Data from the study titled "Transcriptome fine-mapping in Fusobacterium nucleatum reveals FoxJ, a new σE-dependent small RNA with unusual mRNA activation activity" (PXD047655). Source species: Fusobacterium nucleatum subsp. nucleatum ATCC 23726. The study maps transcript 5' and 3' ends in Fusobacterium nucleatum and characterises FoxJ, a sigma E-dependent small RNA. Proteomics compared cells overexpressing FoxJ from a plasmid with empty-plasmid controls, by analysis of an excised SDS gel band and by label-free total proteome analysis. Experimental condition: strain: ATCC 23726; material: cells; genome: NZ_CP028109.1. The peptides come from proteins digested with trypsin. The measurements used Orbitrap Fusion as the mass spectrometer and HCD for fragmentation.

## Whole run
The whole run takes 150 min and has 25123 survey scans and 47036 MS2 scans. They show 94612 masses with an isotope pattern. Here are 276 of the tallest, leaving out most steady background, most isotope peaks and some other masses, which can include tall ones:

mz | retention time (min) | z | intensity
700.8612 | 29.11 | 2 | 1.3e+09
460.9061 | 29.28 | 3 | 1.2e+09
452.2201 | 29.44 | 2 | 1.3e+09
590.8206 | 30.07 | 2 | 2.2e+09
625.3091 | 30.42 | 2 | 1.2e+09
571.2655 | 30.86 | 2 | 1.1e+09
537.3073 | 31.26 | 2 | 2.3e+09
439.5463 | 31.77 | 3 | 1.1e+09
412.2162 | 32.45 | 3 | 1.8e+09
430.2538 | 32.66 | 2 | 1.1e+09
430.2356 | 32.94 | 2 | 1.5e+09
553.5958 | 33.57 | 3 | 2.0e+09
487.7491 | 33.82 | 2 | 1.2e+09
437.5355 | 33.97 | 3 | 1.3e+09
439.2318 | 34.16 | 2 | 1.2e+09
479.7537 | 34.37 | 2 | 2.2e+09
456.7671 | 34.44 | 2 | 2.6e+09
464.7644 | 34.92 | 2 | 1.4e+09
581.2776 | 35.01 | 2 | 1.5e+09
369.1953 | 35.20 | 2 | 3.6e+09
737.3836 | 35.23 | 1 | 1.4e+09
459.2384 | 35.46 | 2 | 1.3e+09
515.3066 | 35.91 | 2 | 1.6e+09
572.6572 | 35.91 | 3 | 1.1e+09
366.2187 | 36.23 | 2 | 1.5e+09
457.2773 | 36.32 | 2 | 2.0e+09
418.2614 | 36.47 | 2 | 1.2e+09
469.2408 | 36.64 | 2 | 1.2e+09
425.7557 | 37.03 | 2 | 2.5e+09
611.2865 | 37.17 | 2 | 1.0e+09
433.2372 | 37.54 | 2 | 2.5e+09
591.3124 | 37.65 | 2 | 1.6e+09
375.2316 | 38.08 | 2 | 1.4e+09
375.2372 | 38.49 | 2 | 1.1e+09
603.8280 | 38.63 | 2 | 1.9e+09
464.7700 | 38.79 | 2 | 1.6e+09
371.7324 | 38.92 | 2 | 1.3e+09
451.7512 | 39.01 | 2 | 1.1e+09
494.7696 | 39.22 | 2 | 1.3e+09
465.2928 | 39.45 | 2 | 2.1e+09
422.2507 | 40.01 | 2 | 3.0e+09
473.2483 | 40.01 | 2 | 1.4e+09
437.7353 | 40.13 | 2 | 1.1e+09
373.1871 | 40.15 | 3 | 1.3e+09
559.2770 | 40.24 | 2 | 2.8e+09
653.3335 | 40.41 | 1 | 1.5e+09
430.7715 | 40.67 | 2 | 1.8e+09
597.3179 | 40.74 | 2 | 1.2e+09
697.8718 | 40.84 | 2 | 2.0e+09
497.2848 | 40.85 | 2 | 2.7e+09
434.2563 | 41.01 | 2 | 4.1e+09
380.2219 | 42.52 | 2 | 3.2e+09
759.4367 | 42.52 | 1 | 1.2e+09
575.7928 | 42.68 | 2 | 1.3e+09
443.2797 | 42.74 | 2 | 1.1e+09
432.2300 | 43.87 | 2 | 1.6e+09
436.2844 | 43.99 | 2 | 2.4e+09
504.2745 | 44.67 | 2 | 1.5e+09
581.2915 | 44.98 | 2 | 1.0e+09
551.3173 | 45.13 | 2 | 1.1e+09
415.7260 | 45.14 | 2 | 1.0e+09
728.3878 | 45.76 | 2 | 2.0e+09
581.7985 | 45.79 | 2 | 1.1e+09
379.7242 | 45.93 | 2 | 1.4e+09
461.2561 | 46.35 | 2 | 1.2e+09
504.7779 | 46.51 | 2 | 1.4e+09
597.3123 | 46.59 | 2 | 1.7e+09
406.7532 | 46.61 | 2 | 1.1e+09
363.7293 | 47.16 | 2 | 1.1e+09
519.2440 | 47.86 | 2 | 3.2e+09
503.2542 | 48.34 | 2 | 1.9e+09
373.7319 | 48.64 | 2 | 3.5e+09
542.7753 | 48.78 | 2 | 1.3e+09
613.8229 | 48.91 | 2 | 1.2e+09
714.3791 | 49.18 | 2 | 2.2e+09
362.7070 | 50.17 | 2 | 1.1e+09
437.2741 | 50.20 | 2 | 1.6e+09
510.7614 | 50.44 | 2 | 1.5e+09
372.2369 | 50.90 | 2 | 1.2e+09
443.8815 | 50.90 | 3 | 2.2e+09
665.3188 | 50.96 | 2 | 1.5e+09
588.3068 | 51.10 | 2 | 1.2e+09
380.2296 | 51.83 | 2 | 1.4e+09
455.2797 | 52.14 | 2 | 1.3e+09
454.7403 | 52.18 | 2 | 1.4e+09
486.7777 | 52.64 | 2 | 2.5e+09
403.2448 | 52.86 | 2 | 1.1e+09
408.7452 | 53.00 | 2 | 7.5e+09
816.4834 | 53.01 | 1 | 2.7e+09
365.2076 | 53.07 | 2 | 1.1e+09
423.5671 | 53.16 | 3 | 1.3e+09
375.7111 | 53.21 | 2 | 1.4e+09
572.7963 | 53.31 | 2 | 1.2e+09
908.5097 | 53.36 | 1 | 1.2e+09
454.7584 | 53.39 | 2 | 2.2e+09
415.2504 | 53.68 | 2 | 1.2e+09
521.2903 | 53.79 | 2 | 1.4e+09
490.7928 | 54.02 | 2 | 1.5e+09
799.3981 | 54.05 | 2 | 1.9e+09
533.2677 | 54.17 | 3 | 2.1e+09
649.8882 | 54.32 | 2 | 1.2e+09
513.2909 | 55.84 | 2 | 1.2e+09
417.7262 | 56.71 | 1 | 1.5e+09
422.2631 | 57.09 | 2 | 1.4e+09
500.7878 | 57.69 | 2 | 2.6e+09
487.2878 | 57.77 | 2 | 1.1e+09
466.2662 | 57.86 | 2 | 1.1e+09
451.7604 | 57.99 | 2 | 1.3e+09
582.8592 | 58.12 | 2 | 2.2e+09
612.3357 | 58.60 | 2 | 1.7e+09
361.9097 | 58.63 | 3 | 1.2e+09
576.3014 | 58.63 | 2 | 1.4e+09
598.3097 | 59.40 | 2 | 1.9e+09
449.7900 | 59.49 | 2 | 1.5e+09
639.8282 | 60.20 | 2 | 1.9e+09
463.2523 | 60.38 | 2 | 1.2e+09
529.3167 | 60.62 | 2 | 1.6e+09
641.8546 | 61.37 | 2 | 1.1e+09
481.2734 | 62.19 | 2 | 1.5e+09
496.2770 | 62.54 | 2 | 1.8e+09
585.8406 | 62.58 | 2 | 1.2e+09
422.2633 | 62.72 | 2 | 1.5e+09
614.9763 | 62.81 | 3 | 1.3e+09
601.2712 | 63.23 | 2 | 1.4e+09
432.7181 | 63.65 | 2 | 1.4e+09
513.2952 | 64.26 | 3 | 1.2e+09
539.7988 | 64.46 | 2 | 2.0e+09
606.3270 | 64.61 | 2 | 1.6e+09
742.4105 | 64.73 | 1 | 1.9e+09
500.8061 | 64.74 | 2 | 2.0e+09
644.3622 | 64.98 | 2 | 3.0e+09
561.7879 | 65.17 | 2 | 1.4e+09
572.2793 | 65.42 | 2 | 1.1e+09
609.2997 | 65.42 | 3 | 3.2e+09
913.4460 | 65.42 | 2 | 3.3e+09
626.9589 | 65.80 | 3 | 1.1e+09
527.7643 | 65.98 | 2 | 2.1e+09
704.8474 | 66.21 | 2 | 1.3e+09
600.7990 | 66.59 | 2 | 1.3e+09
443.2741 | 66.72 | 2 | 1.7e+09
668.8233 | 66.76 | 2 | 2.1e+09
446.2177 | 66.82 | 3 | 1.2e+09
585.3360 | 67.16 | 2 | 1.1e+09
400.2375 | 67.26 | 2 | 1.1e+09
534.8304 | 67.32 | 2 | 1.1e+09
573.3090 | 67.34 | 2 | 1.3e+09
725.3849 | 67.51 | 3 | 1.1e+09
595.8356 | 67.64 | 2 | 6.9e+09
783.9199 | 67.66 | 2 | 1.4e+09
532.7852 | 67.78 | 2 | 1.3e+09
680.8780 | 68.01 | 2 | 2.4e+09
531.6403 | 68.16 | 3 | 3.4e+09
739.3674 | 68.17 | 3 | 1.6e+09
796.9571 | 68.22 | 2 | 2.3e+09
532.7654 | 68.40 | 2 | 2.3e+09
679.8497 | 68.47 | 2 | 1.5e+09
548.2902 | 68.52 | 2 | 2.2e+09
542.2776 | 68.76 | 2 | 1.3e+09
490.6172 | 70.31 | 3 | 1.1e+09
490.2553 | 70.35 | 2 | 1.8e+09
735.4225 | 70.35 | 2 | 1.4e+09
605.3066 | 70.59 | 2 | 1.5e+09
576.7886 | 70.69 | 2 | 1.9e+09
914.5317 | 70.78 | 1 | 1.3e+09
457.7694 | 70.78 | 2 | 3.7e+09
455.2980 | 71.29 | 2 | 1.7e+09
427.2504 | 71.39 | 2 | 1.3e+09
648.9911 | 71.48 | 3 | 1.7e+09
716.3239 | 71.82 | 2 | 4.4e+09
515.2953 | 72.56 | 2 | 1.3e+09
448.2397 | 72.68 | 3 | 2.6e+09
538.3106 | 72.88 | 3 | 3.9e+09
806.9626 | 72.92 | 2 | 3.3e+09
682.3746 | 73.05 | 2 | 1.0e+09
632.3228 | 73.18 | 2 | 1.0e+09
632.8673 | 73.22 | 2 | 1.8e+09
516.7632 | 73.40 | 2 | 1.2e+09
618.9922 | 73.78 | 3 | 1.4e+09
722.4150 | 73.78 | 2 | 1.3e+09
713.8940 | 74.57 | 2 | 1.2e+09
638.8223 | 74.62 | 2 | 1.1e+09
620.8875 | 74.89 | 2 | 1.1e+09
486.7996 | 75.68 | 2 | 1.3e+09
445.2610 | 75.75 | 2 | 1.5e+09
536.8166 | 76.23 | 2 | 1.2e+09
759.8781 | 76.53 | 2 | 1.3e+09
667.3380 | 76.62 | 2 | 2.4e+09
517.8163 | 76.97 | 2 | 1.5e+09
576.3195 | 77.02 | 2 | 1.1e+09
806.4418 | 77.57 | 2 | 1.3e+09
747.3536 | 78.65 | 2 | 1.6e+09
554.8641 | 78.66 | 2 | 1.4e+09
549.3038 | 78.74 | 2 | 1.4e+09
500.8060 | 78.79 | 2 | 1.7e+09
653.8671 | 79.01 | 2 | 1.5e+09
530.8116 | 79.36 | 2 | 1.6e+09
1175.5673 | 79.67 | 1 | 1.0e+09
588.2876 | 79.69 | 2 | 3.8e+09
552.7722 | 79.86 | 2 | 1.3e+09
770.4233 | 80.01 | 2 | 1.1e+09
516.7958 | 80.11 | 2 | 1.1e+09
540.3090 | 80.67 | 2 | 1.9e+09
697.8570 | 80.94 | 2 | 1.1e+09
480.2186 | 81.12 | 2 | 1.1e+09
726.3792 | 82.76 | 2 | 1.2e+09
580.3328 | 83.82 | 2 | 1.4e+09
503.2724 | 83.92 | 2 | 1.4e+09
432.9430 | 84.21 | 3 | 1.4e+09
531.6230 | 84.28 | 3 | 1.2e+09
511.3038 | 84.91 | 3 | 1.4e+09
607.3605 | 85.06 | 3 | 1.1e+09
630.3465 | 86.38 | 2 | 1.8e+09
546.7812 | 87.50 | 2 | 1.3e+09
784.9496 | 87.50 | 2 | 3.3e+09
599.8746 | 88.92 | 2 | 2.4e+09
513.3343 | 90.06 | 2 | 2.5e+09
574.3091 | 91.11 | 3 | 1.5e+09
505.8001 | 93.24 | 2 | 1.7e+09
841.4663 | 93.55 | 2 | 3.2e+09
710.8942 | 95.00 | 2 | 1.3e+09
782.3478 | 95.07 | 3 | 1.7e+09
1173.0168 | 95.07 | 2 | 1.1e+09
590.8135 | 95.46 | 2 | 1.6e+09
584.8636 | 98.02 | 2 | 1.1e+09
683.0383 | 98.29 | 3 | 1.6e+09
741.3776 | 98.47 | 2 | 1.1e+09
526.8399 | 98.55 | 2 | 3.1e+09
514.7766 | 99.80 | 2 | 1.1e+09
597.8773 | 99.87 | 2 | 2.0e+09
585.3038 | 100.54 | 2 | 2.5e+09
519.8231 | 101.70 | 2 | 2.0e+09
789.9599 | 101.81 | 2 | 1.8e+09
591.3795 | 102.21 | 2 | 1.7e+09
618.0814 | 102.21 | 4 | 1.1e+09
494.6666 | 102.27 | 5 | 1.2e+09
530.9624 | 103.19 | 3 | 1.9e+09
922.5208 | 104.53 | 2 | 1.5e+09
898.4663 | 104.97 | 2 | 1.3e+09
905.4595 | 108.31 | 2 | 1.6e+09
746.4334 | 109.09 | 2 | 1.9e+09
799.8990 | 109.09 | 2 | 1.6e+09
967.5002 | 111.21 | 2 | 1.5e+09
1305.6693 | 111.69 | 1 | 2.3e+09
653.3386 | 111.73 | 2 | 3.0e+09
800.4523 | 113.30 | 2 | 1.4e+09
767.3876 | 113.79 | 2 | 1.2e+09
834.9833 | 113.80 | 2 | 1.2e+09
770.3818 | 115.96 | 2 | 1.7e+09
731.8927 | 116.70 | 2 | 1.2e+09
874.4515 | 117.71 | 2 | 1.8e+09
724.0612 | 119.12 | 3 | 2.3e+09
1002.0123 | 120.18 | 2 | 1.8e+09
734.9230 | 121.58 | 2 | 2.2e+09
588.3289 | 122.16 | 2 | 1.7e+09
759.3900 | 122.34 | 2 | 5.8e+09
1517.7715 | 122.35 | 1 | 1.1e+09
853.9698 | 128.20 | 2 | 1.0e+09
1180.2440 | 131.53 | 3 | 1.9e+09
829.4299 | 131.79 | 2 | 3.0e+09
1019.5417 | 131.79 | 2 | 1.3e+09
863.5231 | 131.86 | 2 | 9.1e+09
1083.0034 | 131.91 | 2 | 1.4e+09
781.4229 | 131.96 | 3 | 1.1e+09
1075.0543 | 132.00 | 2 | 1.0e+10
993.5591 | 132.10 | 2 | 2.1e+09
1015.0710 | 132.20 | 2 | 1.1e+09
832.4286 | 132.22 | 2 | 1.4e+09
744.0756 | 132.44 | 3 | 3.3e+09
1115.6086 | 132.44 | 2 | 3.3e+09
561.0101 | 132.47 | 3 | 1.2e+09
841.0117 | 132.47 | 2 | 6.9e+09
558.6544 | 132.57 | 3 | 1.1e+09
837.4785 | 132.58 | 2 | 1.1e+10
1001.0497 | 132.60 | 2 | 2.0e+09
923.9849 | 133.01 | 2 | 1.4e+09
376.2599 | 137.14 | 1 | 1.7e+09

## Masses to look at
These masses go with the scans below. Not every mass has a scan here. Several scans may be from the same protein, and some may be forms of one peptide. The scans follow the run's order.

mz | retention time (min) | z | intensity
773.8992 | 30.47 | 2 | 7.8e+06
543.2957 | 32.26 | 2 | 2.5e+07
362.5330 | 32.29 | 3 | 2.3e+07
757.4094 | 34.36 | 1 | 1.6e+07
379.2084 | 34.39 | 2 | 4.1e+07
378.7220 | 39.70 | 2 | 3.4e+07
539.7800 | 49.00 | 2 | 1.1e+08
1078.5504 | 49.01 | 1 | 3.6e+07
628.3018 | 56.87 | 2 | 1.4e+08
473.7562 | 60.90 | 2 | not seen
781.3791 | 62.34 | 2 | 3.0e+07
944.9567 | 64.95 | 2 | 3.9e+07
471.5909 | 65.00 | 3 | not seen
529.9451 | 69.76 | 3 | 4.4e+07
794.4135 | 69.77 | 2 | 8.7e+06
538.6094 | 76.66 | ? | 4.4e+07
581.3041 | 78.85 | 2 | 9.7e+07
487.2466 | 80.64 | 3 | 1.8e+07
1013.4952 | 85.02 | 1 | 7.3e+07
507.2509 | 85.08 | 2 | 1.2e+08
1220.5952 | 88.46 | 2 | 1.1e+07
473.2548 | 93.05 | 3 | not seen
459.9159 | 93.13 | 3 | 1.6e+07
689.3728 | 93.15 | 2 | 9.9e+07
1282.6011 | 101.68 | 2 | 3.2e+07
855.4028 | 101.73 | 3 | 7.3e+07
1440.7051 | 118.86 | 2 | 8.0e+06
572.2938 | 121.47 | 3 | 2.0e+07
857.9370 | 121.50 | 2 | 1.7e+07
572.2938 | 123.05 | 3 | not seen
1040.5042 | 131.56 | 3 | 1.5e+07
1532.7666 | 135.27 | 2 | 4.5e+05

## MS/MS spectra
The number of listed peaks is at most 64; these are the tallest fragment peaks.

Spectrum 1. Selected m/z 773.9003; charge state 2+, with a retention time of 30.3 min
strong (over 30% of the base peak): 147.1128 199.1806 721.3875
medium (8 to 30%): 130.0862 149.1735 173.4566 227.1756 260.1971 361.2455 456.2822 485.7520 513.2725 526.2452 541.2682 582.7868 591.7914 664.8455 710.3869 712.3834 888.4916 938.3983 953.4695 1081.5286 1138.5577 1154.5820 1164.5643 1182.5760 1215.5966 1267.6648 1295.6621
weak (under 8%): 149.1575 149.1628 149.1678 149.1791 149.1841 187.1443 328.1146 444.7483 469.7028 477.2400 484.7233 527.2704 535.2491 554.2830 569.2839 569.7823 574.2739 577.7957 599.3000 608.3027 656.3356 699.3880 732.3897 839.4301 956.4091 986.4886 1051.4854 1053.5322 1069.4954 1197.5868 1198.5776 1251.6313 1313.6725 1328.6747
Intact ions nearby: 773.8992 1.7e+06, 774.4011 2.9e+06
Annotated peaks: none made
Leading candidate: not identified

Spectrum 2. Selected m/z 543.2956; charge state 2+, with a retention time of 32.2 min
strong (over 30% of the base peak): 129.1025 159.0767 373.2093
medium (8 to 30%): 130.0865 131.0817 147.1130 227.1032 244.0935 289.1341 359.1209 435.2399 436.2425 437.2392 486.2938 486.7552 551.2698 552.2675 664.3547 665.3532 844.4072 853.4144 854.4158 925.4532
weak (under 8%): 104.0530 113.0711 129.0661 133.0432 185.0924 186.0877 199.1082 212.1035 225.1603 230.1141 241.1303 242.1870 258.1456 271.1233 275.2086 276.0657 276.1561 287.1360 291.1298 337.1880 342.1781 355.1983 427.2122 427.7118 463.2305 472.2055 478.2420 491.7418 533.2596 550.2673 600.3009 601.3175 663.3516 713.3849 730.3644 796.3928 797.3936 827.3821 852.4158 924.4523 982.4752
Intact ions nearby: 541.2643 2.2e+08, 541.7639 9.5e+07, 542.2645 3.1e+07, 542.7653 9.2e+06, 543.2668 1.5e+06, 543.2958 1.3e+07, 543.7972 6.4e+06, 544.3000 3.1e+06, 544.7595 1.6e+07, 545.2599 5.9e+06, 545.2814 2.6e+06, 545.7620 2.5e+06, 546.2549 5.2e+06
Annotated peaks: 129.10 -> y1-H2O, 373.21 -> y3, 844.41 -> y7, 147.11 -> y1, 359.12 -> int. NED, 486.29 -> y4, 130.09 -> y1-NH3, 486.76 -> y8²⁺, 600.30 -> b5, 242.19 -> b2, 276.16 -> y2, 258.15 -> y2-H2O, 355.20 -> y3-H2O, 472.21 -> int. NEDI, 730.36 -> y6, 601.32 -> y5, 478.24 -> y8-NH3²⁺, 827.38 -> y7-NH3, 225.16 -> b2-NH3, 713.38 -> b6
Leading candidate: LKNEDIPEK, high, 99%
Source protein: AspT/YidE/YbjL antiporter duplication domain protein (HMPREF0397_0490, D5RBA5)

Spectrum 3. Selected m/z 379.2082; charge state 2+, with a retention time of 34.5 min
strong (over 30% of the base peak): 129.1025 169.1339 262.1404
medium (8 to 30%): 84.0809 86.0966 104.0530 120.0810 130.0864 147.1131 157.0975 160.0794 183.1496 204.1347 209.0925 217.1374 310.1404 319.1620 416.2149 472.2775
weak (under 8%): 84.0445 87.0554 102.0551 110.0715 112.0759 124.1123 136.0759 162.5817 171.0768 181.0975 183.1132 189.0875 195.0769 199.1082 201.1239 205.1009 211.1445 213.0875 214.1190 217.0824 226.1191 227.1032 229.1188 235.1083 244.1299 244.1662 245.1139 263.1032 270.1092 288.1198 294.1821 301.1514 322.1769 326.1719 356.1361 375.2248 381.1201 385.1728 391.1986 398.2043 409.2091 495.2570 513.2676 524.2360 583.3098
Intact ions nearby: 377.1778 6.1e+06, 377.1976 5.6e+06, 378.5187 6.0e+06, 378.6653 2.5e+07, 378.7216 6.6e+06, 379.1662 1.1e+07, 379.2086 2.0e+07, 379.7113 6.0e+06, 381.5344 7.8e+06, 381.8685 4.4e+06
Annotated peaks: 129.10 -> a2, 262.14 -> y2, 147.11 -> y1, 130.09 -> y1-NH3, 86.10 -> imm. L/I, 84.08 -> imm. K-NH3, 157.10 -> b2, 209.09 -> int. EP-H2O, 183.15 -> int. PL-CO, 472.28 -> y4, 375.22 -> y3, 102.06 -> imm. E, 326.17 -> int. VEP, 244.13 -> y2-H2O, 245.11 -> y2-NH3, 583.31 -> y5-H2O, 199.11 -> int. EP-CO, 211.14 -> int. PL, 84.04 -> imm. E-H2O, 229.12 -> int. VE, 227.10 -> int. EP, 201.12 -> int. VE-CO
Leading candidate: GVEPLDK, fairly high, 85%; something unlisted, very low, 15%
Source protein: Transketolase, thiamine diphosphate binding domain protein (tkt, D5RFZ0)

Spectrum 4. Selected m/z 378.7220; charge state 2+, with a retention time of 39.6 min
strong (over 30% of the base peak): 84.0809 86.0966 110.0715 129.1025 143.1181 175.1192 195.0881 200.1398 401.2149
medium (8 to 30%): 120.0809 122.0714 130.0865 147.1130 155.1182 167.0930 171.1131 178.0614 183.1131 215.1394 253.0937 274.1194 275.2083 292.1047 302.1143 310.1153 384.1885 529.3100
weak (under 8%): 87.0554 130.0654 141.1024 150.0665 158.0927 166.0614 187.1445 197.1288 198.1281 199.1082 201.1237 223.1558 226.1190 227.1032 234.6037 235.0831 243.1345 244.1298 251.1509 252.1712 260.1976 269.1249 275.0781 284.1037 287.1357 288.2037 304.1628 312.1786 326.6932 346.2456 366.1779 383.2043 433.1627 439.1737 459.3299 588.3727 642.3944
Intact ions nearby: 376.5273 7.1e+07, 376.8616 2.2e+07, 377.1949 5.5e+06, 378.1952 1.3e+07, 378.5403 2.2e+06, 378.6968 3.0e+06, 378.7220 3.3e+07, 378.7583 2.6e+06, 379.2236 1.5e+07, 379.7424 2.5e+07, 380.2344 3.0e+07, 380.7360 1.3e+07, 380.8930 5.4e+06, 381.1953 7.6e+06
Annotated peaks: 401.21 -> y3, 86.10 -> imm. L/I, 175.12 -> y1, 143.12 -> a2, 200.14 -> a3, 84.08 -> imm. K-NH3, 529.31 -> y4, 384.19 -> y3-NH3, 171.11 -> b2, 304.16 -> y2, 158.09 -> y1-NH3, 383.20 -> y3-H2O, 287.14 -> y2-NH3
Leading candidate: GIGKPER, medium, 80%; something unlisted, very low, 20%
Source protein: Putative mRNA interferase YoeB (CJ209_05970, A0A2N6TJB9), if the peptide is right

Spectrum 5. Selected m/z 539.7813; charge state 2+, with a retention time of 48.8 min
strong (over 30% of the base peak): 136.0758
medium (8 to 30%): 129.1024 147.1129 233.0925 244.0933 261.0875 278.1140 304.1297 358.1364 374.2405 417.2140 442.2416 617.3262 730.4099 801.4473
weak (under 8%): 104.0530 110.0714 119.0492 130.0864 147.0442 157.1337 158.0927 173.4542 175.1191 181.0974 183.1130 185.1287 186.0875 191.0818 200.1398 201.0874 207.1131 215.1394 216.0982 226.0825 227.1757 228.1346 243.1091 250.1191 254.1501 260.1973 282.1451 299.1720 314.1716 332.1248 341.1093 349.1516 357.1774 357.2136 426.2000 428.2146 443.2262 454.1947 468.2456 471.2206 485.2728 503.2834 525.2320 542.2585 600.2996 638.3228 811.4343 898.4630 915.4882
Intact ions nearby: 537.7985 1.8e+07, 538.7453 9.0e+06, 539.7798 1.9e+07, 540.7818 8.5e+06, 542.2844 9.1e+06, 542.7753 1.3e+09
Annotated peaks: 136.08 -> imm. Y, 278.11 -> b2, 617.33 -> y5, 244.09 -> int. NE, 147.11 -> y1, 358.14 -> int. NEN, 801.45 -> y7, 261.09 -> b2-NH3, 374.24 -> y3, 730.41 -> y6, 129.10 -> y1-H2O, 349.15 -> b3, 130.09 -> y1-NH3, 260.20 -> y2, 503.28 -> y4, 471.22 -> int. LNEN, 915.49 -> y8, 250.12 -> a2, 600.30 -> y5-NH3, 228.13 -> int. LN, 299.17 -> int. NAL, 158.09 -> int. NA-CO, 185.13 -> int. AL, 485.27 -> y4-H2O, 898.46 -> y8-NH3, 186.09 -> int. NA, 357.21 -> y3-NH3, 200.14 -> int. LN-CO, 332.12 -> b3-NH3, 226.08 -> int. NE-H2O, 357.18 -> int. LNE, 157.13 -> int. AL-CO, 428.21 -> int. ALNE, 216.10 -> int. NE-CO
Leading candidate: YNALNENIK, high, 99%
Source protein: Polysaccharide deacetylase (HMPREF0397_1955, D5RFH0)

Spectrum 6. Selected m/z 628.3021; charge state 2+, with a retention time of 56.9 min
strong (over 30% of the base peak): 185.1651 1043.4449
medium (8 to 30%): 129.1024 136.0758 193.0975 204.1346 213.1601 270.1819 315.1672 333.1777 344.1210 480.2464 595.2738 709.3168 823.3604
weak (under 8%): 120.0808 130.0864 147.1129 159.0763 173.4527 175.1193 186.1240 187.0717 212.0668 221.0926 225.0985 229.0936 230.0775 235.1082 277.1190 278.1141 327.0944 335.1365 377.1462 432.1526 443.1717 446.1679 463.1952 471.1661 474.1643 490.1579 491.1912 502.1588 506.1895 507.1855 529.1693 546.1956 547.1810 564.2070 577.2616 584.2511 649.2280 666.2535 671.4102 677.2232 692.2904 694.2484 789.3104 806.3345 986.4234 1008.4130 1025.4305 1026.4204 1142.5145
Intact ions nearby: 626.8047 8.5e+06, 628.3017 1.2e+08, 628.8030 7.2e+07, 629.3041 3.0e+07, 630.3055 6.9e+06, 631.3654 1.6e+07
Annotated peaks: 185.17 -> a2, 1043.44 -> y9, 213.16 -> b2, 480.25 -> y4, 136.08 -> imm. Y, 823.36 -> y7, 204.13 -> y2, 344.12 -> int. NND, 193.10 -> int. GY-CO, 315.17 -> y3-H2O, 595.27 -> y5, 333.18 -> y3, 709.32 -> y6, 129.10 -> y1-H2O, 270.18 -> b3, 147.11 -> y1, 1142.51 -> y10, 806.33 -> y7-NH3, 229.09 -> int. NN, 1026.42 -> y9-NH3, 986.42 -> y8, 130.09 -> y1-NH3, 277.12 -> int. FE, 120.08 -> imm. F, 187.07 -> int. EG, 186.12 -> y2-H2O, 221.09 -> int. GY, 377.15 -> int. NDF, 278.11 -> int. YN, 507.19 -> int. YNND, 230.08 -> int. ND, 491.19 -> int. NNDF, 335.14 -> int. GYN, 692.29 -> y6-NH3, 577.26 -> y5-H2O, 1025.43 -> y9-H2O, 506.19 -> int. NDFE, 159.08 -> int. EG-CO
Leading candidate: IVGYNNDFEGK, high, 99%
Source protein: Polysaccharide deacetylase (HMPREF0397_1955, D5RFH0)

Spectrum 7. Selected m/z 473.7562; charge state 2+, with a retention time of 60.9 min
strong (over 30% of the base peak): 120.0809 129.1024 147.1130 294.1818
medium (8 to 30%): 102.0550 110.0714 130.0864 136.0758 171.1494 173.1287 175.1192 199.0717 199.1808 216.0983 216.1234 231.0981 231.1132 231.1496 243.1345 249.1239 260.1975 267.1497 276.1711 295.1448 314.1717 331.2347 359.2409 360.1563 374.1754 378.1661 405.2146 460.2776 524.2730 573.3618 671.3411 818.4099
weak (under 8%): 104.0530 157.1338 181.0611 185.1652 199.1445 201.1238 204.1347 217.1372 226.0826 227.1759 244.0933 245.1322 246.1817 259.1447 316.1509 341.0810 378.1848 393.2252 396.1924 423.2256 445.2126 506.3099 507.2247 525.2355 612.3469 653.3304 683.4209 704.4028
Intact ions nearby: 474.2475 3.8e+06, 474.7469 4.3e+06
Annotated peaks: 129.10 -> y1-H2O, 147.11 -> y1, 294.18 -> y2, 120.08 -> imm. F, 130.09 -> y1-NH3, 671.34 -> y5, 524.27 -> y4, 818.41 -> y6, 360.16 -> int. FTE-H2O, 405.21 -> y3-H2O, 102.06 -> imm. E, 276.17 -> b2, 378.17 -> int. FTE, 396.19 -> int. FFT, 423.23 -> y3, 259.14 -> b2-NH3, 653.33 -> b5, 378.18 -> int. FFT-H2O, 525.24 -> int. FFTE
Leading candidate: KFFTEFK, high, 99%
Source protein: Polysaccharide deacetylase (HMPREF0397_1955, D5RFH0)

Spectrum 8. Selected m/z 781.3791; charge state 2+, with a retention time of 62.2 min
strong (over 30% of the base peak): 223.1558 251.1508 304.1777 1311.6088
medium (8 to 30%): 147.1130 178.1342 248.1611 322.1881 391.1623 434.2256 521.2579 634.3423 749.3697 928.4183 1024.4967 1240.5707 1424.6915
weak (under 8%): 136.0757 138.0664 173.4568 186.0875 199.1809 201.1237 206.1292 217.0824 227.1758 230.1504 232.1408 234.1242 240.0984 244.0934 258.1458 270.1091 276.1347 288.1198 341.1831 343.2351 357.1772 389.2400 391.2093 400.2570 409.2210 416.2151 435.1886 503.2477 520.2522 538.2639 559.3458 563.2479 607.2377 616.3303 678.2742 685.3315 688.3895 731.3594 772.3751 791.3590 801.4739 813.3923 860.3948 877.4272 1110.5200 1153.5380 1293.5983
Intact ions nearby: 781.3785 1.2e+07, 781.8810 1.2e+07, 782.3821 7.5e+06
Annotated peaks: 223.16 -> a2, 251.15 -> b2, 1311.61 -> y12, 304.18 -> b3-H2O, 521.26 -> y5, 634.34 -> y6, 147.11 -> y1, 1240.57 -> y11, 928.42 -> b8, 749.37 -> y7, 434.23 -> y4, 1024.50 -> y9, 248.16 -> y2, 1424.69 -> y13, 322.19 -> b3, 391.16 -> int. FQD, 1293.60 -> y12-H2O, 877.43 -> y8, 538.26 -> b5, 416.22 -> y4-H2O, 685.33 -> b6, 503.25 -> y5-H2O, 276.13 -> int. FQ, 860.39 -> y8-NH3, 244.09 -> int. QD, 270.11 -> int. ASE-H2O, 217.08 -> int. SE, 391.21 -> b4-H2O, 1153.54 -> y10, 813.39 -> b7, 520.25 -> b5-H2O, 288.12 -> int. ASE, 201.12 -> int. LS, 409.22 -> b4, 435.19 -> int. ASEF, 1110.52 -> b10-H2O, 230.15 -> y2-H2O, 772.38 -> p-H2O²⁺, 357.18 -> int. QDL, 616.33 -> y6-H2O, 731.36 -> y7-H2O
Leading candidate: HLASEFQDLSEGTK, high, 99%
Source protein: AspT/YidE/YbjL antiporter duplication domain protein (HMPREF0397_0490, D5RBA5)

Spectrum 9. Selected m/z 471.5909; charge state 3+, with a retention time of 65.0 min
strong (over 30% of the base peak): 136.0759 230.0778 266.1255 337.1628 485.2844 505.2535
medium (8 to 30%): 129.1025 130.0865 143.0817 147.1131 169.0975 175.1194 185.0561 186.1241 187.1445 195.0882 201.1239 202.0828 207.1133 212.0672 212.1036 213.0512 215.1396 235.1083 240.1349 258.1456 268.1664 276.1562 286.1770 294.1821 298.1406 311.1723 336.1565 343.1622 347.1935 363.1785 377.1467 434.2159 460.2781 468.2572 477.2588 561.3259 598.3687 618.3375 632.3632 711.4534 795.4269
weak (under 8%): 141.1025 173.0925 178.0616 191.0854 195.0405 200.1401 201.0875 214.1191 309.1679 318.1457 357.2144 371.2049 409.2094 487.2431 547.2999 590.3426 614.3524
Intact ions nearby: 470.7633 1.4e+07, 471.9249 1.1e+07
Annotated peaks: 136.08 -> imm. Y, 337.16 -> b4, 266.13 -> b3, 505.25 -> b6, 195.09 -> b2, 347.19 -> y3, 632.36 -> y6, 618.34 -> b7, 147.11 -> y1, 561.33 -> y5, 129.10 -> y1-H2O, 143.08 -> int. AA, 258.15 -> y2-H2O, 268.17 -> int. ATL-H2O, 276.16 -> y2, 460.28 -> y4, 795.43 -> y7, 130.09 -> y1-NH3, 207.11 -> int. YA-CO, 434.22 -> b5, 169.10 -> int. AP, 235.11 -> int. YA, 286.18 -> int. ATL, 215.14 -> int. TL, 311.17 -> int. AAPA, 187.14 -> int. TL-CO, 477.26 -> a6, 240.13 -> int. AAP, 336.16 -> int. YAT, 590.34 -> a7, 318.15 -> int. YAT-H2O, 173.09 -> int. AT, 141.10 -> int. AP-CO, 487.24 -> b6-H2O, 309.17 -> a4, 614.35 -> y6-H2O, 357.21 -> int. ATLA, 201.09 -> int. AE
Leading candidate: GHAAPAIYATLAEK, high, 99%
Source protein: Transketolase, thiamine diphosphate binding domain protein (tkt, D5RFZ0)

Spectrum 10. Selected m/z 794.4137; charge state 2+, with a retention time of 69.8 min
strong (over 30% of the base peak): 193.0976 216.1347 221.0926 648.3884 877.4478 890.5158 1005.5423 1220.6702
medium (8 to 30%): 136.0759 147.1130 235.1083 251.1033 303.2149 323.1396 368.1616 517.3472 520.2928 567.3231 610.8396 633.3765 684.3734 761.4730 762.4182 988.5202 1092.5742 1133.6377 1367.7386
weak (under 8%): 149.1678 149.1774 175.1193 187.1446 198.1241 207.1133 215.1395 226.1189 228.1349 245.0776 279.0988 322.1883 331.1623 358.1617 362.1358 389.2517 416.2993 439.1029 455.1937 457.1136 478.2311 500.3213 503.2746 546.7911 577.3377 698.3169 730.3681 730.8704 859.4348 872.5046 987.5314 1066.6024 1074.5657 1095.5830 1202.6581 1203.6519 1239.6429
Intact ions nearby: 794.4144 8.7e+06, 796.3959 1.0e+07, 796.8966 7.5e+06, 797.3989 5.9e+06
Annotated peaks: 1005.54 -> y8, 193.10 -> a2, 1220.67 -> y10, 890.52 -> y7, 221.09 -> b2, 216.13 -> int. SK, 648.39 -> y5, 761.47 -> y6, 1133.64 -> y9, 136.08 -> imm. Y, 517.35 -> y4, 368.16 -> b3, 610.84 -> y10²⁺, 1367.74 -> y11, 235.11 -> int. FS, 988.52 -> y8-NH3, 684.37 -> y11²⁺, 147.11 -> y1, 567.32 -> y9²⁺, 303.21 -> y2, 207.11 -> int. FS-CO, 698.32 -> b6, 198.12 -> int. SK-H2O, 1203.65 -> y10-NH3, 987.53 -> y8-H2O, 416.30 -> y3, 872.50 -> y7-H2O, 331.16 -> int. SKD, 215.14 -> int. TL, 478.23 -> int. FSKD, 503.27 -> y8²⁺, 358.16 -> int. DEL, 187.14 -> int. TL-CO, 1202.66 -> y10-H2O, 455.19 -> b4, 500.32 -> y4-NH3, 245.08 -> int. DE
Leading candidate: GYFSKDELMTLRK, high, 99%
Source protein: Transketolase, thiamine diphosphate binding domain protein (tkt, D5RFZ0)

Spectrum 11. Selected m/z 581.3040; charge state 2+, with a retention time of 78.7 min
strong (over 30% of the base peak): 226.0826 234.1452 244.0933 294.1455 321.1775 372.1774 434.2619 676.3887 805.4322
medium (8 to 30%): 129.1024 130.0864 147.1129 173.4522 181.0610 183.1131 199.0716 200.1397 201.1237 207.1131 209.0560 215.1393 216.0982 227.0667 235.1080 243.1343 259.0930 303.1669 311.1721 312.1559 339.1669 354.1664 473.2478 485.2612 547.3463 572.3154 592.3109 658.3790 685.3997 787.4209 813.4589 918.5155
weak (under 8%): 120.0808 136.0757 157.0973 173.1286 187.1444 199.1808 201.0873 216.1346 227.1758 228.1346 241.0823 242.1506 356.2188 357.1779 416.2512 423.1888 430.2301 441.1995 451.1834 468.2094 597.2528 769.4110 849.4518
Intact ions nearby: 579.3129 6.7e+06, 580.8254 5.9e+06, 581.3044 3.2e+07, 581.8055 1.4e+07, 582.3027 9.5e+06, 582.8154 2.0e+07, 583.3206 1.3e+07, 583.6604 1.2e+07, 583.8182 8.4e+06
Annotated peaks: 321.18 -> y3, 226.08 -> b2-H2O, 805.43 -> y7, 434.26 -> y4, 244.09 -> b2, 676.39 -> y6, 372.18 -> int. IEE, 234.15 -> y2, 129.10 -> y1-H2O, 547.35 -> y5, 259.09 -> int. EE, 147.11 -> y1, 243.13 -> int. IE, 201.12 -> int. IS, 787.42 -> y7-H2O, 339.17 -> b3-H2O, 918.52 -> y8, 183.11 -> int. IS-H2O, 215.14 -> int. IE-CO, 200.14 -> int. NI-CO, 485.26 -> int. IEEI, 658.38 -> y6-H2O, 354.17 -> int. IEE-H2O, 130.09 -> y1-NH3, 303.17 -> y3-H2O, 227.07 -> b2-NH3, 216.10 -> a2, 173.13 -> int. IS-CO, 228.13 -> int. NI, 468.21 -> b4-H2O, 199.18 -> int. II-CO, 216.13 -> y2-H2O, 357.18 -> b3, 241.08 -> int. EE-H2O, 227.18 -> int. II, 356.22 -> int. EII, 597.25 -> b5-H2O, 416.25 -> y4-H2O
Leading candidate: ENIEEIISSK, high, 99%
Source protein: Polysaccharide deacetylase (HMPREF0397_1955, D5RFH0)

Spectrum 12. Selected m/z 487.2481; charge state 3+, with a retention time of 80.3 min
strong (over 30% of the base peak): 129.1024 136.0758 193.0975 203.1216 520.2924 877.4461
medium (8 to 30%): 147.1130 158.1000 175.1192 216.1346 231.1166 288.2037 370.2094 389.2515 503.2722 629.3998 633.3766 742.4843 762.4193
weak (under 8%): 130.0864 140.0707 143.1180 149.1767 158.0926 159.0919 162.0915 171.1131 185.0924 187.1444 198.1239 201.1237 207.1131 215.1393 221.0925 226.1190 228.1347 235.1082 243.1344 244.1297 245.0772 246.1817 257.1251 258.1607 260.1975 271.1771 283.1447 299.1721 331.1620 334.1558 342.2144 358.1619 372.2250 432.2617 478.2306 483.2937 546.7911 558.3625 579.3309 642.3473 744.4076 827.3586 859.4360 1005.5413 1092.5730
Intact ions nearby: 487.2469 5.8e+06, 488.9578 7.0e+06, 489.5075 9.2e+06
Compared with scan 10, this peptide measures about 128.09 Da lighter. Recurring here: scan 10's b2. Shifted by that mass: that scan's y2 to 175.12 (y1 here), y3 to 288.20 (y2 here), y4 to 389.25 (y3 here), y5 to 520.29 (y4 here), y6 to 633.38 (y5 here).
Annotated peaks: 136.08 -> imm. Y, 193.10 -> a2, 877.45 -> y7, 520.29 -> y4, 389.25 -> y3, 175.12 -> y1, 762.42 -> y6, 633.38 -> y5, 216.13 -> int. SK, 288.20 -> y2, 503.27 -> y8²⁺, 271.18 -> y2-NH3, 1005.54 -> y8, 221.09 -> b2, 207.11 -> int. FS-CO, 744.41 -> y6-H2O, 187.14 -> int. TL-CO, 215.14 -> int. TL, 478.23 -> int. FSKD, 859.44 -> y7-H2O, 358.16 -> int. DEL, 158.09 -> y1-NH3, 244.13 -> int. KD, 1092.57 -> y9, 245.08 -> int. DE, 283.14 -> b5-H2O²⁺, 243.13 -> int. EL, 198.12 -> int. SK-H2O, 546.79 -> y9²⁺, 331.16 -> int. SKD, 827.36 -> b7, 235.11 -> int. FS, 372.23 -> y3-NH3
Leading candidate: GYFSKDELMTLR, high, 99%
Source protein: Transketolase, thiamine diphosphate binding domain protein (tkt, D5RFZ0)

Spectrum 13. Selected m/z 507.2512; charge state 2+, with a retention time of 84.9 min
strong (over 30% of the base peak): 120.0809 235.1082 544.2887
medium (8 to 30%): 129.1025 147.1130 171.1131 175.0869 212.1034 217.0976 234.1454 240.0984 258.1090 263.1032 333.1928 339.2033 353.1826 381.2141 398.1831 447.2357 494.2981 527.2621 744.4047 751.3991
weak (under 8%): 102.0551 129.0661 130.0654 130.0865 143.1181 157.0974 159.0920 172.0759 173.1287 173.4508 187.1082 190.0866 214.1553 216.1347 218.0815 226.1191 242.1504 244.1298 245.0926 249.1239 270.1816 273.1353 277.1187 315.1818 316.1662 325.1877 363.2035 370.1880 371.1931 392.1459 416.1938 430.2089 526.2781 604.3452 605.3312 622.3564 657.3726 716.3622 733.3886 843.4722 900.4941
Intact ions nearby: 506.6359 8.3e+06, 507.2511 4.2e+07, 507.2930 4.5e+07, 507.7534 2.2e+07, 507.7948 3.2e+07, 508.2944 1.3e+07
Annotated peaks: 235.11 -> a2, 120.08 -> imm. F, 381.21 -> y3, 234.15 -> y2, 258.11 -> int. EQ, 129.10 -> y1-H2O, 147.11 -> y1, 751.40 -> y6, 263.10 -> b2, 240.10 -> int. EQ-H2O, 494.30 -> y4, 353.18 -> int. EQI-H2O, 605.33 -> y5-NH3, 371.19 -> int. EQI, 733.39 -> y6-H2O, 130.09 -> y1-NH3, 216.13 -> y2-H2O, 622.36 -> y5, 245.09 -> b2-H2O, 214.16 -> int. QI-CO, 249.12 -> int. FE-CO, 363.20 -> y3-H2O, 242.15 -> int. QI, 392.15 -> b3, 604.35 -> y5-H2O, 102.06 -> imm. E, 277.12 -> int. FE
Leading candidate: DFEQIFSK, high, 99%
Source protein: Polysaccharide deacetylase (HMPREF0397_1955, D5RFH0)
Looks chimeric with: LGVSIPNWK [z=2] - 171.11 -> b2, 270.18 -> b3, 333.19 -> y2, 447.24 -> y3, 544.29 -> y4, 657.37 -> y5, 744.40 -> y6, 843.47 -> y7, 900.49 -> y8

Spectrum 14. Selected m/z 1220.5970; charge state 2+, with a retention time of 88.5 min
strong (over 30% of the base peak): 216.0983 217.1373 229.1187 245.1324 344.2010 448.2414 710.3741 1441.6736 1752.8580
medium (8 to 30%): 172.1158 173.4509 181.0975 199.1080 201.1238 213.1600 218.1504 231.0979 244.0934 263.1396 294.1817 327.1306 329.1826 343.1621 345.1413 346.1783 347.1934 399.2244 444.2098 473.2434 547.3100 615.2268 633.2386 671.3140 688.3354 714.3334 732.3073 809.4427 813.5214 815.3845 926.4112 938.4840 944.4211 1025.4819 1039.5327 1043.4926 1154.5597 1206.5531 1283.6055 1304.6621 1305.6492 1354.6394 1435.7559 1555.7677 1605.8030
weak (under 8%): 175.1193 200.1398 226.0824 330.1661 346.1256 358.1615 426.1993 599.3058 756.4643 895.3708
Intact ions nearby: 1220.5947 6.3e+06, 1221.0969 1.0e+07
Annotated peaks: 217.14 -> a2, 245.13 -> b2, 710.37 -> y6, 448.24 -> y4, 1441.67 -> y13, 229.12 -> int. VE, 344.20 -> b3, 216.10 -> int. NT, 1752.86 -> y16, 547.31 -> y5, 327.13 -> int. ENT-H2O, 343.16 -> int. VEN, 809.44 -> y7, 218.15 -> y2, 1039.53 -> y9, 1354.64 -> y12, 345.14 -> int. ENT, 444.21 -> int. VENT, 201.12 -> y2-NH3, 473.24 -> b4, 1154.56 -> y10, 181.10 -> int. TP-H2O, 1283.61 -> y11, 938.48 -> y8, 231.10 -> int. TE, 688.34 -> b6, 213.16 -> int. IV, 199.11 -> int. TP, 329.18 -> y3-H2O, 244.09 -> int. EN, 263.14 -> int. VY, 399.22 -> int. PTLS, 671.31 -> b6-NH3, 347.19 -> y3, 599.31 -> int. PTLSAE, 226.08 -> int. EN-H2O, 330.17 -> y3-NH3, 346.13 -> int. EDT, 200.14 -> y2-H2O
Leading candidate: MIVENTPTLSAEDTEVYVTEAK, high, 99%
Source protein: AspT/YidE/YbjL antiporter duplication domain protein (HMPREF0397_0490, D5RBA5)

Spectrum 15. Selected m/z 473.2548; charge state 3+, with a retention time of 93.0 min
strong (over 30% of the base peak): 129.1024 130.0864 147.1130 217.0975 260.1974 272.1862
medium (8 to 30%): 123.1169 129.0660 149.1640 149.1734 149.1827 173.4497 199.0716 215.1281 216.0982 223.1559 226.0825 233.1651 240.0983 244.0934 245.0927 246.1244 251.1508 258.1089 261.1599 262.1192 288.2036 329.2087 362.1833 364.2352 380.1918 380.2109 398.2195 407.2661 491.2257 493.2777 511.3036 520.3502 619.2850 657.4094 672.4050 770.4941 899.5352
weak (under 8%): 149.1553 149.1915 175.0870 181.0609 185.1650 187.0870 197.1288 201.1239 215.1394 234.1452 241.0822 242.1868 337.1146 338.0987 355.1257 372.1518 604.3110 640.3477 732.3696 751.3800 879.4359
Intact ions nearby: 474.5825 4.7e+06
Annotated peaks: 147.11 -> y1, 130.09 -> y1-NH3, 129.10 -> y1-H2O, 260.20 -> y2, 657.41 -> y5, 407.27 -> y3, 520.35 -> y4, 511.30 -> int. IHLF, 398.22 -> int. HLF, 245.09 -> b2-NH3, 364.24 -> int. IHL, 493.28 -> int. EIHL, 329.21 -> y5²⁺, 262.12 -> b2, 770.49 -> y6, 899.54 -> y7, 362.18 -> int. EIH-H2O, 380.19 -> int. EIH, 372.15 -> int. NEQ, 242.19 -> y2-H2O
Leading candidate: FNEQEIHLFLK, high, 99%
Source protein: Acetyltransferase, GNAT family (HMPREF0397_0192, D5RAF7)

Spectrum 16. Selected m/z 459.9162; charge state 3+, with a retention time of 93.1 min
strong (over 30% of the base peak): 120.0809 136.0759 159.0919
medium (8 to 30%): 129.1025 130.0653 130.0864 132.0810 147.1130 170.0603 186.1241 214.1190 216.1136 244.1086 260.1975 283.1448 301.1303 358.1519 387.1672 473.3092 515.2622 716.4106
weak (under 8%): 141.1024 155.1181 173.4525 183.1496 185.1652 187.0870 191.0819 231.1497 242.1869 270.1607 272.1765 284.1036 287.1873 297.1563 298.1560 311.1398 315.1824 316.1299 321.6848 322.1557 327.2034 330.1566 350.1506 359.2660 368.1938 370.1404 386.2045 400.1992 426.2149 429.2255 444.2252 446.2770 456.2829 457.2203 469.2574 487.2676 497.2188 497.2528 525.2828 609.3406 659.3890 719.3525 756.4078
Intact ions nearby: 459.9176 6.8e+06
Annotated peaks: 120.08 -> imm. F, 159.09 -> imm. W, 260.20 -> y2, 147.11 -> y1, 515.26 -> b4, 358.15 -> int. GWN, 129.10 -> y1-H2O, 186.12 -> int. NV-CO, 244.11 -> int. GW, 473.31 -> y4, 214.12 -> int. NV, 130.09 -> y1-NH3, 716.41 -> y6, 301.13 -> int. WN, 387.17 -> int. WEA, 216.11 -> int. GW-CO, 457.22 -> int. GWNV, 444.23 -> b3, 316.13 -> int. WE, 359.27 -> y3, 487.27 -> a4, 659.39 -> y5, 400.20 -> int. WNV, 315.18 -> b2, 298.16 -> b2-NH3, 456.28 -> y4-NH3, 327.20 -> int. NVI, 242.19 -> y2-H2O, 719.35 -> b6, 426.21 -> b3-H2O, 287.19 -> a2, 321.68 -> y5-NH3²⁺, 497.25 -> b4-H2O
Leading candidate: KWEAFGWNVIK, high, 99%
Source protein: Transketolase, thiamine diphosphate binding domain protein (tkt, D5RFZ0)

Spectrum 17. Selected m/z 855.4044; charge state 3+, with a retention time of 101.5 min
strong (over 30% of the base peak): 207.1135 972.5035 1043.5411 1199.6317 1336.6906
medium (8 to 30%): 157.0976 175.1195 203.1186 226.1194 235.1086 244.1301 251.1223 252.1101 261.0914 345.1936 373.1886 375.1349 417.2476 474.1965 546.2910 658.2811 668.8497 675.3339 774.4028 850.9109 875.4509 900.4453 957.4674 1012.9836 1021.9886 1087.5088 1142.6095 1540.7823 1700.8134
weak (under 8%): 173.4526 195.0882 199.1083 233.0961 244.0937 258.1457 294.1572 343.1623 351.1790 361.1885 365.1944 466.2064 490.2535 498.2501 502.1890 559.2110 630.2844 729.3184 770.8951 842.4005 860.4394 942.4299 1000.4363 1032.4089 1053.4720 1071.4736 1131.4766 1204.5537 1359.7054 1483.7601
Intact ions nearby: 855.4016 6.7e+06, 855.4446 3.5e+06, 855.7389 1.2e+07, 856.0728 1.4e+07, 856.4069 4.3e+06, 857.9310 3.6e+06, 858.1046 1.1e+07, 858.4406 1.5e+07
Annotated peaks: 1199.63 -> y11, 972.50 -> y8, 1043.54 -> y9, 207.11 -> int. SF-CO, 1336.69 -> y12, 157.10 -> b2, 244.13 -> b3, 1142.61 -> y10, 226.12 -> b3-H2O, 235.11 -> int. SF, 1021.99 -> y18²⁺, 175.12 -> y1, 668.85 -> y12²⁺, 850.91 -> y15²⁺, 1087.51 -> y19²⁺, 957.47 -> y17²⁺, 546.29 -> y4, 1540.78 -> y14, 675.33 -> y5, 375.13 -> int. MEN, 417.25 -> y3, 875.45 -> y7, 261.09 -> int. ME, 373.19 -> b4-H2O, 1700.81 -> y15, 774.40 -> y6, 1012.98 -> y18-H2O²⁺, 900.45 -> y16²⁺, 1483.76 -> y13, 244.09 -> int. EN, 195.09 -> int. HG, 294.16 -> int. HGV, 365.19 -> int. HGVA, 199.11 -> int. PT, 1204.55 -> y21²⁺, 502.19 -> int. C(+57.02)GFH, 842.40 -> y15-NH3²⁺, 770.90 -> y14²⁺, 343.16 -> int. ENV, 233.10 -> int. ME-CO
Leading candidate: GVSFMENVC(+57.02)GFHGVAPTVEELER, high, 99%
Source protein: Transketolase, thiamine diphosphate binding domain protein (tkt, D5RFZ0)

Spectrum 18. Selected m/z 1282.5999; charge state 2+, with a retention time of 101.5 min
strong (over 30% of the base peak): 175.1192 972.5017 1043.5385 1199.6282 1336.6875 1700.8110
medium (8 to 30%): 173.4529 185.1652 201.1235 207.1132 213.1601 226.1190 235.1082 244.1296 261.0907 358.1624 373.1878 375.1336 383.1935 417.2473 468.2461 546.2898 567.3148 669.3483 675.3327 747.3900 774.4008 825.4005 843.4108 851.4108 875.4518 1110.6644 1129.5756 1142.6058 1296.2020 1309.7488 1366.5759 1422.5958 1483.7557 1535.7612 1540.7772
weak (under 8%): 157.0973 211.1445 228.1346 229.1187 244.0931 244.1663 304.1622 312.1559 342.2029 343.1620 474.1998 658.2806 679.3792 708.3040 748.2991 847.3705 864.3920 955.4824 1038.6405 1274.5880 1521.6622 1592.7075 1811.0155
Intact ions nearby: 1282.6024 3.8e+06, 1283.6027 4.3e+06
Same neutral mass as scan 17, at another charge and at about the same time. Recurring here: that scan's y8, y9, y10, y11, y12, y13, y14 and y15.
Annotated peaks: 1199.63 -> y11, 972.50 -> y8, 1043.54 -> y9, 1336.69 -> y12, 175.12 -> y1, 1700.81 -> y15, 1540.78 -> y14, 1142.61 -> y10, 417.25 -> y3, 546.29 -> y4, 235.11 -> int. SF, 244.13 -> b3, 675.33 -> y5, 373.19 -> b4-H2O, 1483.76 -> y13, 226.12 -> b3-H2O, 669.35 -> int. PTVEEL, 1422.60 -> b13, 375.13 -> int. MEN, 201.12 -> int. TV, 774.40 -> y6, 875.45 -> y7, 261.09 -> int. ME, 358.16 -> int. VEE, 207.11 -> int. SF-CO, 1521.66 -> b14, 864.39 -> b8, 847.37 -> b8-NH3, 955.48 -> y8-NH3, 157.10 -> b2, 244.09 -> int. EN, 228.13 -> int. GVA, 748.30 -> b7-NH3, 1592.71 -> b15, 229.12 -> int. VE, 304.16 -> y2, 474.20 -> int. MENV, 343.16 -> int. ENV
Leading candidate: GVSFMENVC(+57.02)GFHGVAPTVEELER, high, 99%
Source protein: Transketolase, thiamine diphosphate binding domain protein (tkt, D5RFZ0)

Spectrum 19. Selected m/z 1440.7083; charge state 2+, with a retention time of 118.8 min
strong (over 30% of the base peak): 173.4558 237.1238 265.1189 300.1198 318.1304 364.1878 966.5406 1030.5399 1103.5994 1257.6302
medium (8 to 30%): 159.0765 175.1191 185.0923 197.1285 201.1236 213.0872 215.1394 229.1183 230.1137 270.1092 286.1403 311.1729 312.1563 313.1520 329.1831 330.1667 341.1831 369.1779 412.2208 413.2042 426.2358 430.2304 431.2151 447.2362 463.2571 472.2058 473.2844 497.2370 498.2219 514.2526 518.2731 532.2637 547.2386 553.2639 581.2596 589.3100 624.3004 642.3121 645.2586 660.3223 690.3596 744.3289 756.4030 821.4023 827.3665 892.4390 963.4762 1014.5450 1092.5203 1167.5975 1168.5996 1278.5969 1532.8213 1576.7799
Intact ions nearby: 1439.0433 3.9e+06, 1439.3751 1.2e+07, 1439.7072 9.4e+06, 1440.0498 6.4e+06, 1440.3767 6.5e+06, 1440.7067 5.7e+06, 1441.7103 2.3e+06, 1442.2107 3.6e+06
Annotated peaks: 364.19 -> b3, 265.12 -> b2, 237.12 -> a2, 463.26 -> b4, 1278.60 -> y11, 447.24 -> y3, 963.48 -> y9, 690.36 -> y6, 821.40 -> y7, 1092.52 -> y10, 892.44 -> y8, 589.31 -> y5, 518.27 -> y4, 286.14 -> int. LGD
Leading candidate: TYVVLGDGEIQEGQIWEAAMTAAHYK, medium, 80%; TYVILGDGEVQEGQIWEAAMTAAHYK, very low, 10%
Source protein: Transketolase, thiamine diphosphate binding domain protein (tkt, D5RFZ0), if the peptide is right

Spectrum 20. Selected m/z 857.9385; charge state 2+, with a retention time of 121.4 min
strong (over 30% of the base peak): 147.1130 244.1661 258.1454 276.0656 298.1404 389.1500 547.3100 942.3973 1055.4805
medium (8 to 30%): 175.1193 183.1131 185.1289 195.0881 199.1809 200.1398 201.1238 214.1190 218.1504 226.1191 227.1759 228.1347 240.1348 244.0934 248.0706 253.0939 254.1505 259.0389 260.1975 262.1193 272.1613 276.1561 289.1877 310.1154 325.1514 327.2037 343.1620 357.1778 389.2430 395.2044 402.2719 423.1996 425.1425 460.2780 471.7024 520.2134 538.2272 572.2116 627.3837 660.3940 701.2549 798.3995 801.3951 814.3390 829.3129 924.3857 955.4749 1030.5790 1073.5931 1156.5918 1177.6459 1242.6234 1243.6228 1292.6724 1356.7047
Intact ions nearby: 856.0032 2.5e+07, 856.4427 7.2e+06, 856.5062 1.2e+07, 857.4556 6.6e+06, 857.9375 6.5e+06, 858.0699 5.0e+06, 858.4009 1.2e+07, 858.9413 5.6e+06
Annotated peaks: 942.40 -> b8, 147.11 -> y1, 258.15 -> a3, 547.31 -> y5, 1055.48 -> b9, 276.16 -> y2, 310.12 -> int. DGH, 425.14 -> int. DGHD, 660.39 -> y6, 460.28 -> y4, 1292.67 -> y11, 389.24 -> y3, 471.70 -> b8²⁺, 1177.65 -> y10, 538.23 -> b5, 924.39 -> b8-H2O, 254.15 -> int. LSA-H2O, 814.34 -> b7, 395.20 -> a4, 520.21 -> b5-H2O, 1030.58 -> y9, 801.40 -> y14²⁺, 423.20 -> b4, 201.12 -> a2, 272.16 -> int. LSA
Leading candidate: IDGHDFEQILSALEK, high, 99%
Source protein: Transketolase, thiamine diphosphate binding domain protein (tkt, D5RFZ0)

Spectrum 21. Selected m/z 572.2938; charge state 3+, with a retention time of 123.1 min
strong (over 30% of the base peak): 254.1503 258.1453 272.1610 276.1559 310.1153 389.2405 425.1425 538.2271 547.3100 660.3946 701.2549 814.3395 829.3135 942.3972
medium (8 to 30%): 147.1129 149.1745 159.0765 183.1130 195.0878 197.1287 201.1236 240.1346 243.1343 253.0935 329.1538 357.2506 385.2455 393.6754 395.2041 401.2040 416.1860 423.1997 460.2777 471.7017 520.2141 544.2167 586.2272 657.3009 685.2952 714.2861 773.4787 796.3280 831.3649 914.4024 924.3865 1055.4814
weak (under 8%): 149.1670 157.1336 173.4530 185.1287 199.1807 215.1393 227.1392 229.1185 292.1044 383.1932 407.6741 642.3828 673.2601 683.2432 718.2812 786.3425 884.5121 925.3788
The same neutral mass as scan 20, at another charge, but 2 min later. The peaks in common include scan 20's b8²⁺, b9, y1, y2, y3, y4, y5 and y6.
Annotated peaks: 660.39 -> y6, 547.31 -> y5, 942.40 -> b8, 814.34 -> b7, 258.15 -> a3, 276.16 -> y2, 425.14 -> int. DGHD, 389.24 -> y3, 538.23 -> b5, 310.12 -> int. DGH, 272.16 -> int. LSA, 254.15 -> int. LSA-H2O, 773.48 -> y7, 685.30 -> b6, 460.28 -> y4, 147.11 -> y1, 243.13 -> int. LE, 401.20 -> int. SALE, 395.20 -> a4, 924.39 -> b8-H2O, 253.09 -> int. HD, 385.25 -> int. ILSA, 796.33 -> b7-H2O, 201.12 -> a2, 1055.48 -> b9, 520.21 -> b5-H2O, 423.20 -> b4, 657.30 -> a6, 195.09 -> int. GH, 471.70 -> b8²⁺, 914.40 -> a8, 159.08 -> int. SA, 925.38 -> b8-NH3, 884.51 -> y8-NH3, 786.34 -> a7, 185.13 -> int. AL, 157.13 -> int. AL-CO, 407.67 -> b7²⁺, 215.14 -> int. LE-CO, 229.12 -> b2, 642.38 -> y6-H2O
Leading candidate: IDGHDFEQILSALEK, high, 99%
Source protein: Transketolase, thiamine diphosphate binding domain protein (tkt, D5RFZ0)

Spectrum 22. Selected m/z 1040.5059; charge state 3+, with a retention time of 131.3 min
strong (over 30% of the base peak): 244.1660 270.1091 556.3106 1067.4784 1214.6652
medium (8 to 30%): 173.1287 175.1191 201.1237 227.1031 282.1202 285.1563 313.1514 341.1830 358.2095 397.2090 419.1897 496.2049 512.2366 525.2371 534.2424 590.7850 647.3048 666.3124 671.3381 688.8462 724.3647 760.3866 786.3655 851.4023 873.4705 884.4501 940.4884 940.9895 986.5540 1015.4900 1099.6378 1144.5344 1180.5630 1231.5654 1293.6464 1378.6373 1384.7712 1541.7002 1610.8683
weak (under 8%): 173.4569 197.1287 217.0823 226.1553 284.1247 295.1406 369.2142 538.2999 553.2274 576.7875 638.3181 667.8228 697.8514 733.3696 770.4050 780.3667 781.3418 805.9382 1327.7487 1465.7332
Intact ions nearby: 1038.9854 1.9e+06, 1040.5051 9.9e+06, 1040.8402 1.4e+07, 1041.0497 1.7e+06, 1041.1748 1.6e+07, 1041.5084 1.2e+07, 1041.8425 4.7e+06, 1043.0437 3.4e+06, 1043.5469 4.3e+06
Annotated peaks: 556.31 -> y5, 1067.48 -> b12, 244.17 -> y2, 671.34 -> y6, 1180.56 -> b13, 534.24 -> b12²⁺, 1231.57 -> y11, 688.85 -> b15-H2O²⁺, 590.79 -> b13²⁺, 1378.64 -> y12, 358.21 -> y3, 724.36 -> b16-H2O²⁺, 884.45 -> y8, 1015.49 -> y9, 313.15 -> int. PTN, 1293.65 -> b14, 282.12 -> b3, 525.24 -> b12-H2O²⁺, 851.40 -> b10, 1144.53 -> y10, 341.18 -> y3-NH3, 1541.70 -> y13, 780.37 -> b9, 638.32 -> b14-H2O²⁺, 295.14 -> int. PTN-H2O, 1465.73 -> b16, 538.30 -> y5-H2O, 226.16 -> y2-H2O, 217.08 -> int. TD, 697.85 -> b15²⁺, 770.41 -> y7, 733.37 -> b16²⁺
Leading candidate: SGHPGGSLSATDILTALYFSEMNVDPTNPK, high, 99%
Source protein: Transketolase, thiamine diphosphate binding domain protein (tkt, D5RFZ0)
Looks chimeric with: SIPGDPEGIDLILLIDEDR [z=2] - 175.12 -> y1, 201.12 -> b2, 419.19 -> y3, 647.30 -> y5, 760.39 -> y6, 873.47 -> y7, 986.55 -> y8, 1099.64 -> y9, 1214.67 -> y10, 1327.75 -> y11, 1384.77 -> y12, 1610.87 -> y14

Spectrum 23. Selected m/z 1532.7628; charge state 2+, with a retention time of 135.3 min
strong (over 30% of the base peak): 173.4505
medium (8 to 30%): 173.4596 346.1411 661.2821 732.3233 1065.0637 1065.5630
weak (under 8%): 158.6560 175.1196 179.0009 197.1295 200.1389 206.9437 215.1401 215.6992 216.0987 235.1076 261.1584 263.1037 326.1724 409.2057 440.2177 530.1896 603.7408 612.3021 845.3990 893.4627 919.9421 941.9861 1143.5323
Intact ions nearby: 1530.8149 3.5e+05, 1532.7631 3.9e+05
Annotated peaks: none made
Leading candidate: no confident match

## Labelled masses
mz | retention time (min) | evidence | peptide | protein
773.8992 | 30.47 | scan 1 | unknown | -
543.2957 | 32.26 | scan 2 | LKNEDIPEK | AspT/YidE/YbjL antiporter duplication domain protein (D5RBA5)
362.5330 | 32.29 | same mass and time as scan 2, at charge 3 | LKNEDIPEK | AspT/YidE/YbjL antiporter duplication domain protein (D5RBA5)
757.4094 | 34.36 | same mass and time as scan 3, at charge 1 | GVEPLDK | tkt
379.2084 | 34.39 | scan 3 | GVEPLDK | tkt
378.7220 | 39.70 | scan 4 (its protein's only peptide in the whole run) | GIGKPER (uncertain) | Putative mRNA interferase YoeB (A0A2N6TJB9), if the peptide is right (rests on one peptide)
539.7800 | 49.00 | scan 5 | YNALNENIK | Polysaccharide deacetylase (D5RFH0)
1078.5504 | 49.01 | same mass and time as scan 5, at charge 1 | YNALNENIK | Polysaccharide deacetylase (D5RFH0)
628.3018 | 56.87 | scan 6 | IVGYNNDFEGK | Polysaccharide deacetylase (D5RFH0)
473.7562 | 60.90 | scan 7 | KFFTEFK | Polysaccharide deacetylase (D5RFH0)
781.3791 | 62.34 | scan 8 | HLASEFQDLSEGTK | AspT/YidE/YbjL antiporter duplication domain protein (D5RBA5)
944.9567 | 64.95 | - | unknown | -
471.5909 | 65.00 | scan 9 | GHAAPAIYATLAEK | tkt
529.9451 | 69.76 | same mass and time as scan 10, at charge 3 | GYFSKDELMTLRK | tkt
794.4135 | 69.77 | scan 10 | GYFSKDELMTLRK | tkt
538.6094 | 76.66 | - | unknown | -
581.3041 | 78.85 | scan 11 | ENIEEIISSK | Polysaccharide deacetylase (D5RFH0)
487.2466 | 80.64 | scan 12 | GYFSKDELMTLR | tkt
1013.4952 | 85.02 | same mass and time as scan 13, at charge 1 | DFEQIFSK | Polysaccharide deacetylase (D5RFH0)
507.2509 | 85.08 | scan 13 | DFEQIFSK | Polysaccharide deacetylase (D5RFH0)
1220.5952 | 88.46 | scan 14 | MIVENTPTLSAEDTEVYVTEAK | AspT/YidE/YbjL antiporter duplication domain protein (D5RBA5)
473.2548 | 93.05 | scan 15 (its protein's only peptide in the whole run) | FNEQEIHLFLK | Acetyltransferase, GNAT family (D5RAF7) (rests on one peptide)
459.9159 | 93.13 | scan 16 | KWEAFGWNVIK | tkt
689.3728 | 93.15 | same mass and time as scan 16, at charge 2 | KWEAFGWNVIK | tkt
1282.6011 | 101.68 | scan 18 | GVSFMENVC(+57.02)GFHGVAPTVEELER | tkt
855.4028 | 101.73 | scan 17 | GVSFMENVC(+57.02)GFHGVAPTVEELER | tkt
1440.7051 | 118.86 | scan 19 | TYVVLGDGEIQEGQIWEAAMTAAHYK (uncertain) | tkt, if the peptide is right
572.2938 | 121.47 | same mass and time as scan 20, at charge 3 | IDGHDFEQILSALEK | tkt
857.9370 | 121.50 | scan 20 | IDGHDFEQILSALEK | tkt
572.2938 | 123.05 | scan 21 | IDGHDFEQILSALEK | tkt
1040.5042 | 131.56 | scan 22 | SGHPGGSLSATDILTALYFSEMNVDPTNPK | tkt
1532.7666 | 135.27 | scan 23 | unknown | -

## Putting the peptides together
- Scans 2, 8 and 14: 3 peptides of AspT/YidE/YbjL antiporter duplication domain protein (HMPREF0397_0490, D5RBA5). These scans cover residues 170-183 and 200-230 of its 472 residues.
- Scans 3, 9, 10, 12, 16, 17, 18, 20, 21 and 22: 8 peptides of Transketolase, thiamine diphosphate binding domain protein (tkt, D5RFZ0). These scans cover residues 27-56, 68-94, 190-222 and 242-264 of its 270 residues. Scan 19 may belong here too.
- Scans 5, 6, 7, 11 and 13: 5 peptides of Polysaccharide deacetylase (HMPREF0397_1955, D5RFH0). These scans cover residues 12-22, 148-154, 165-174 and 211-227 of its 234 residues.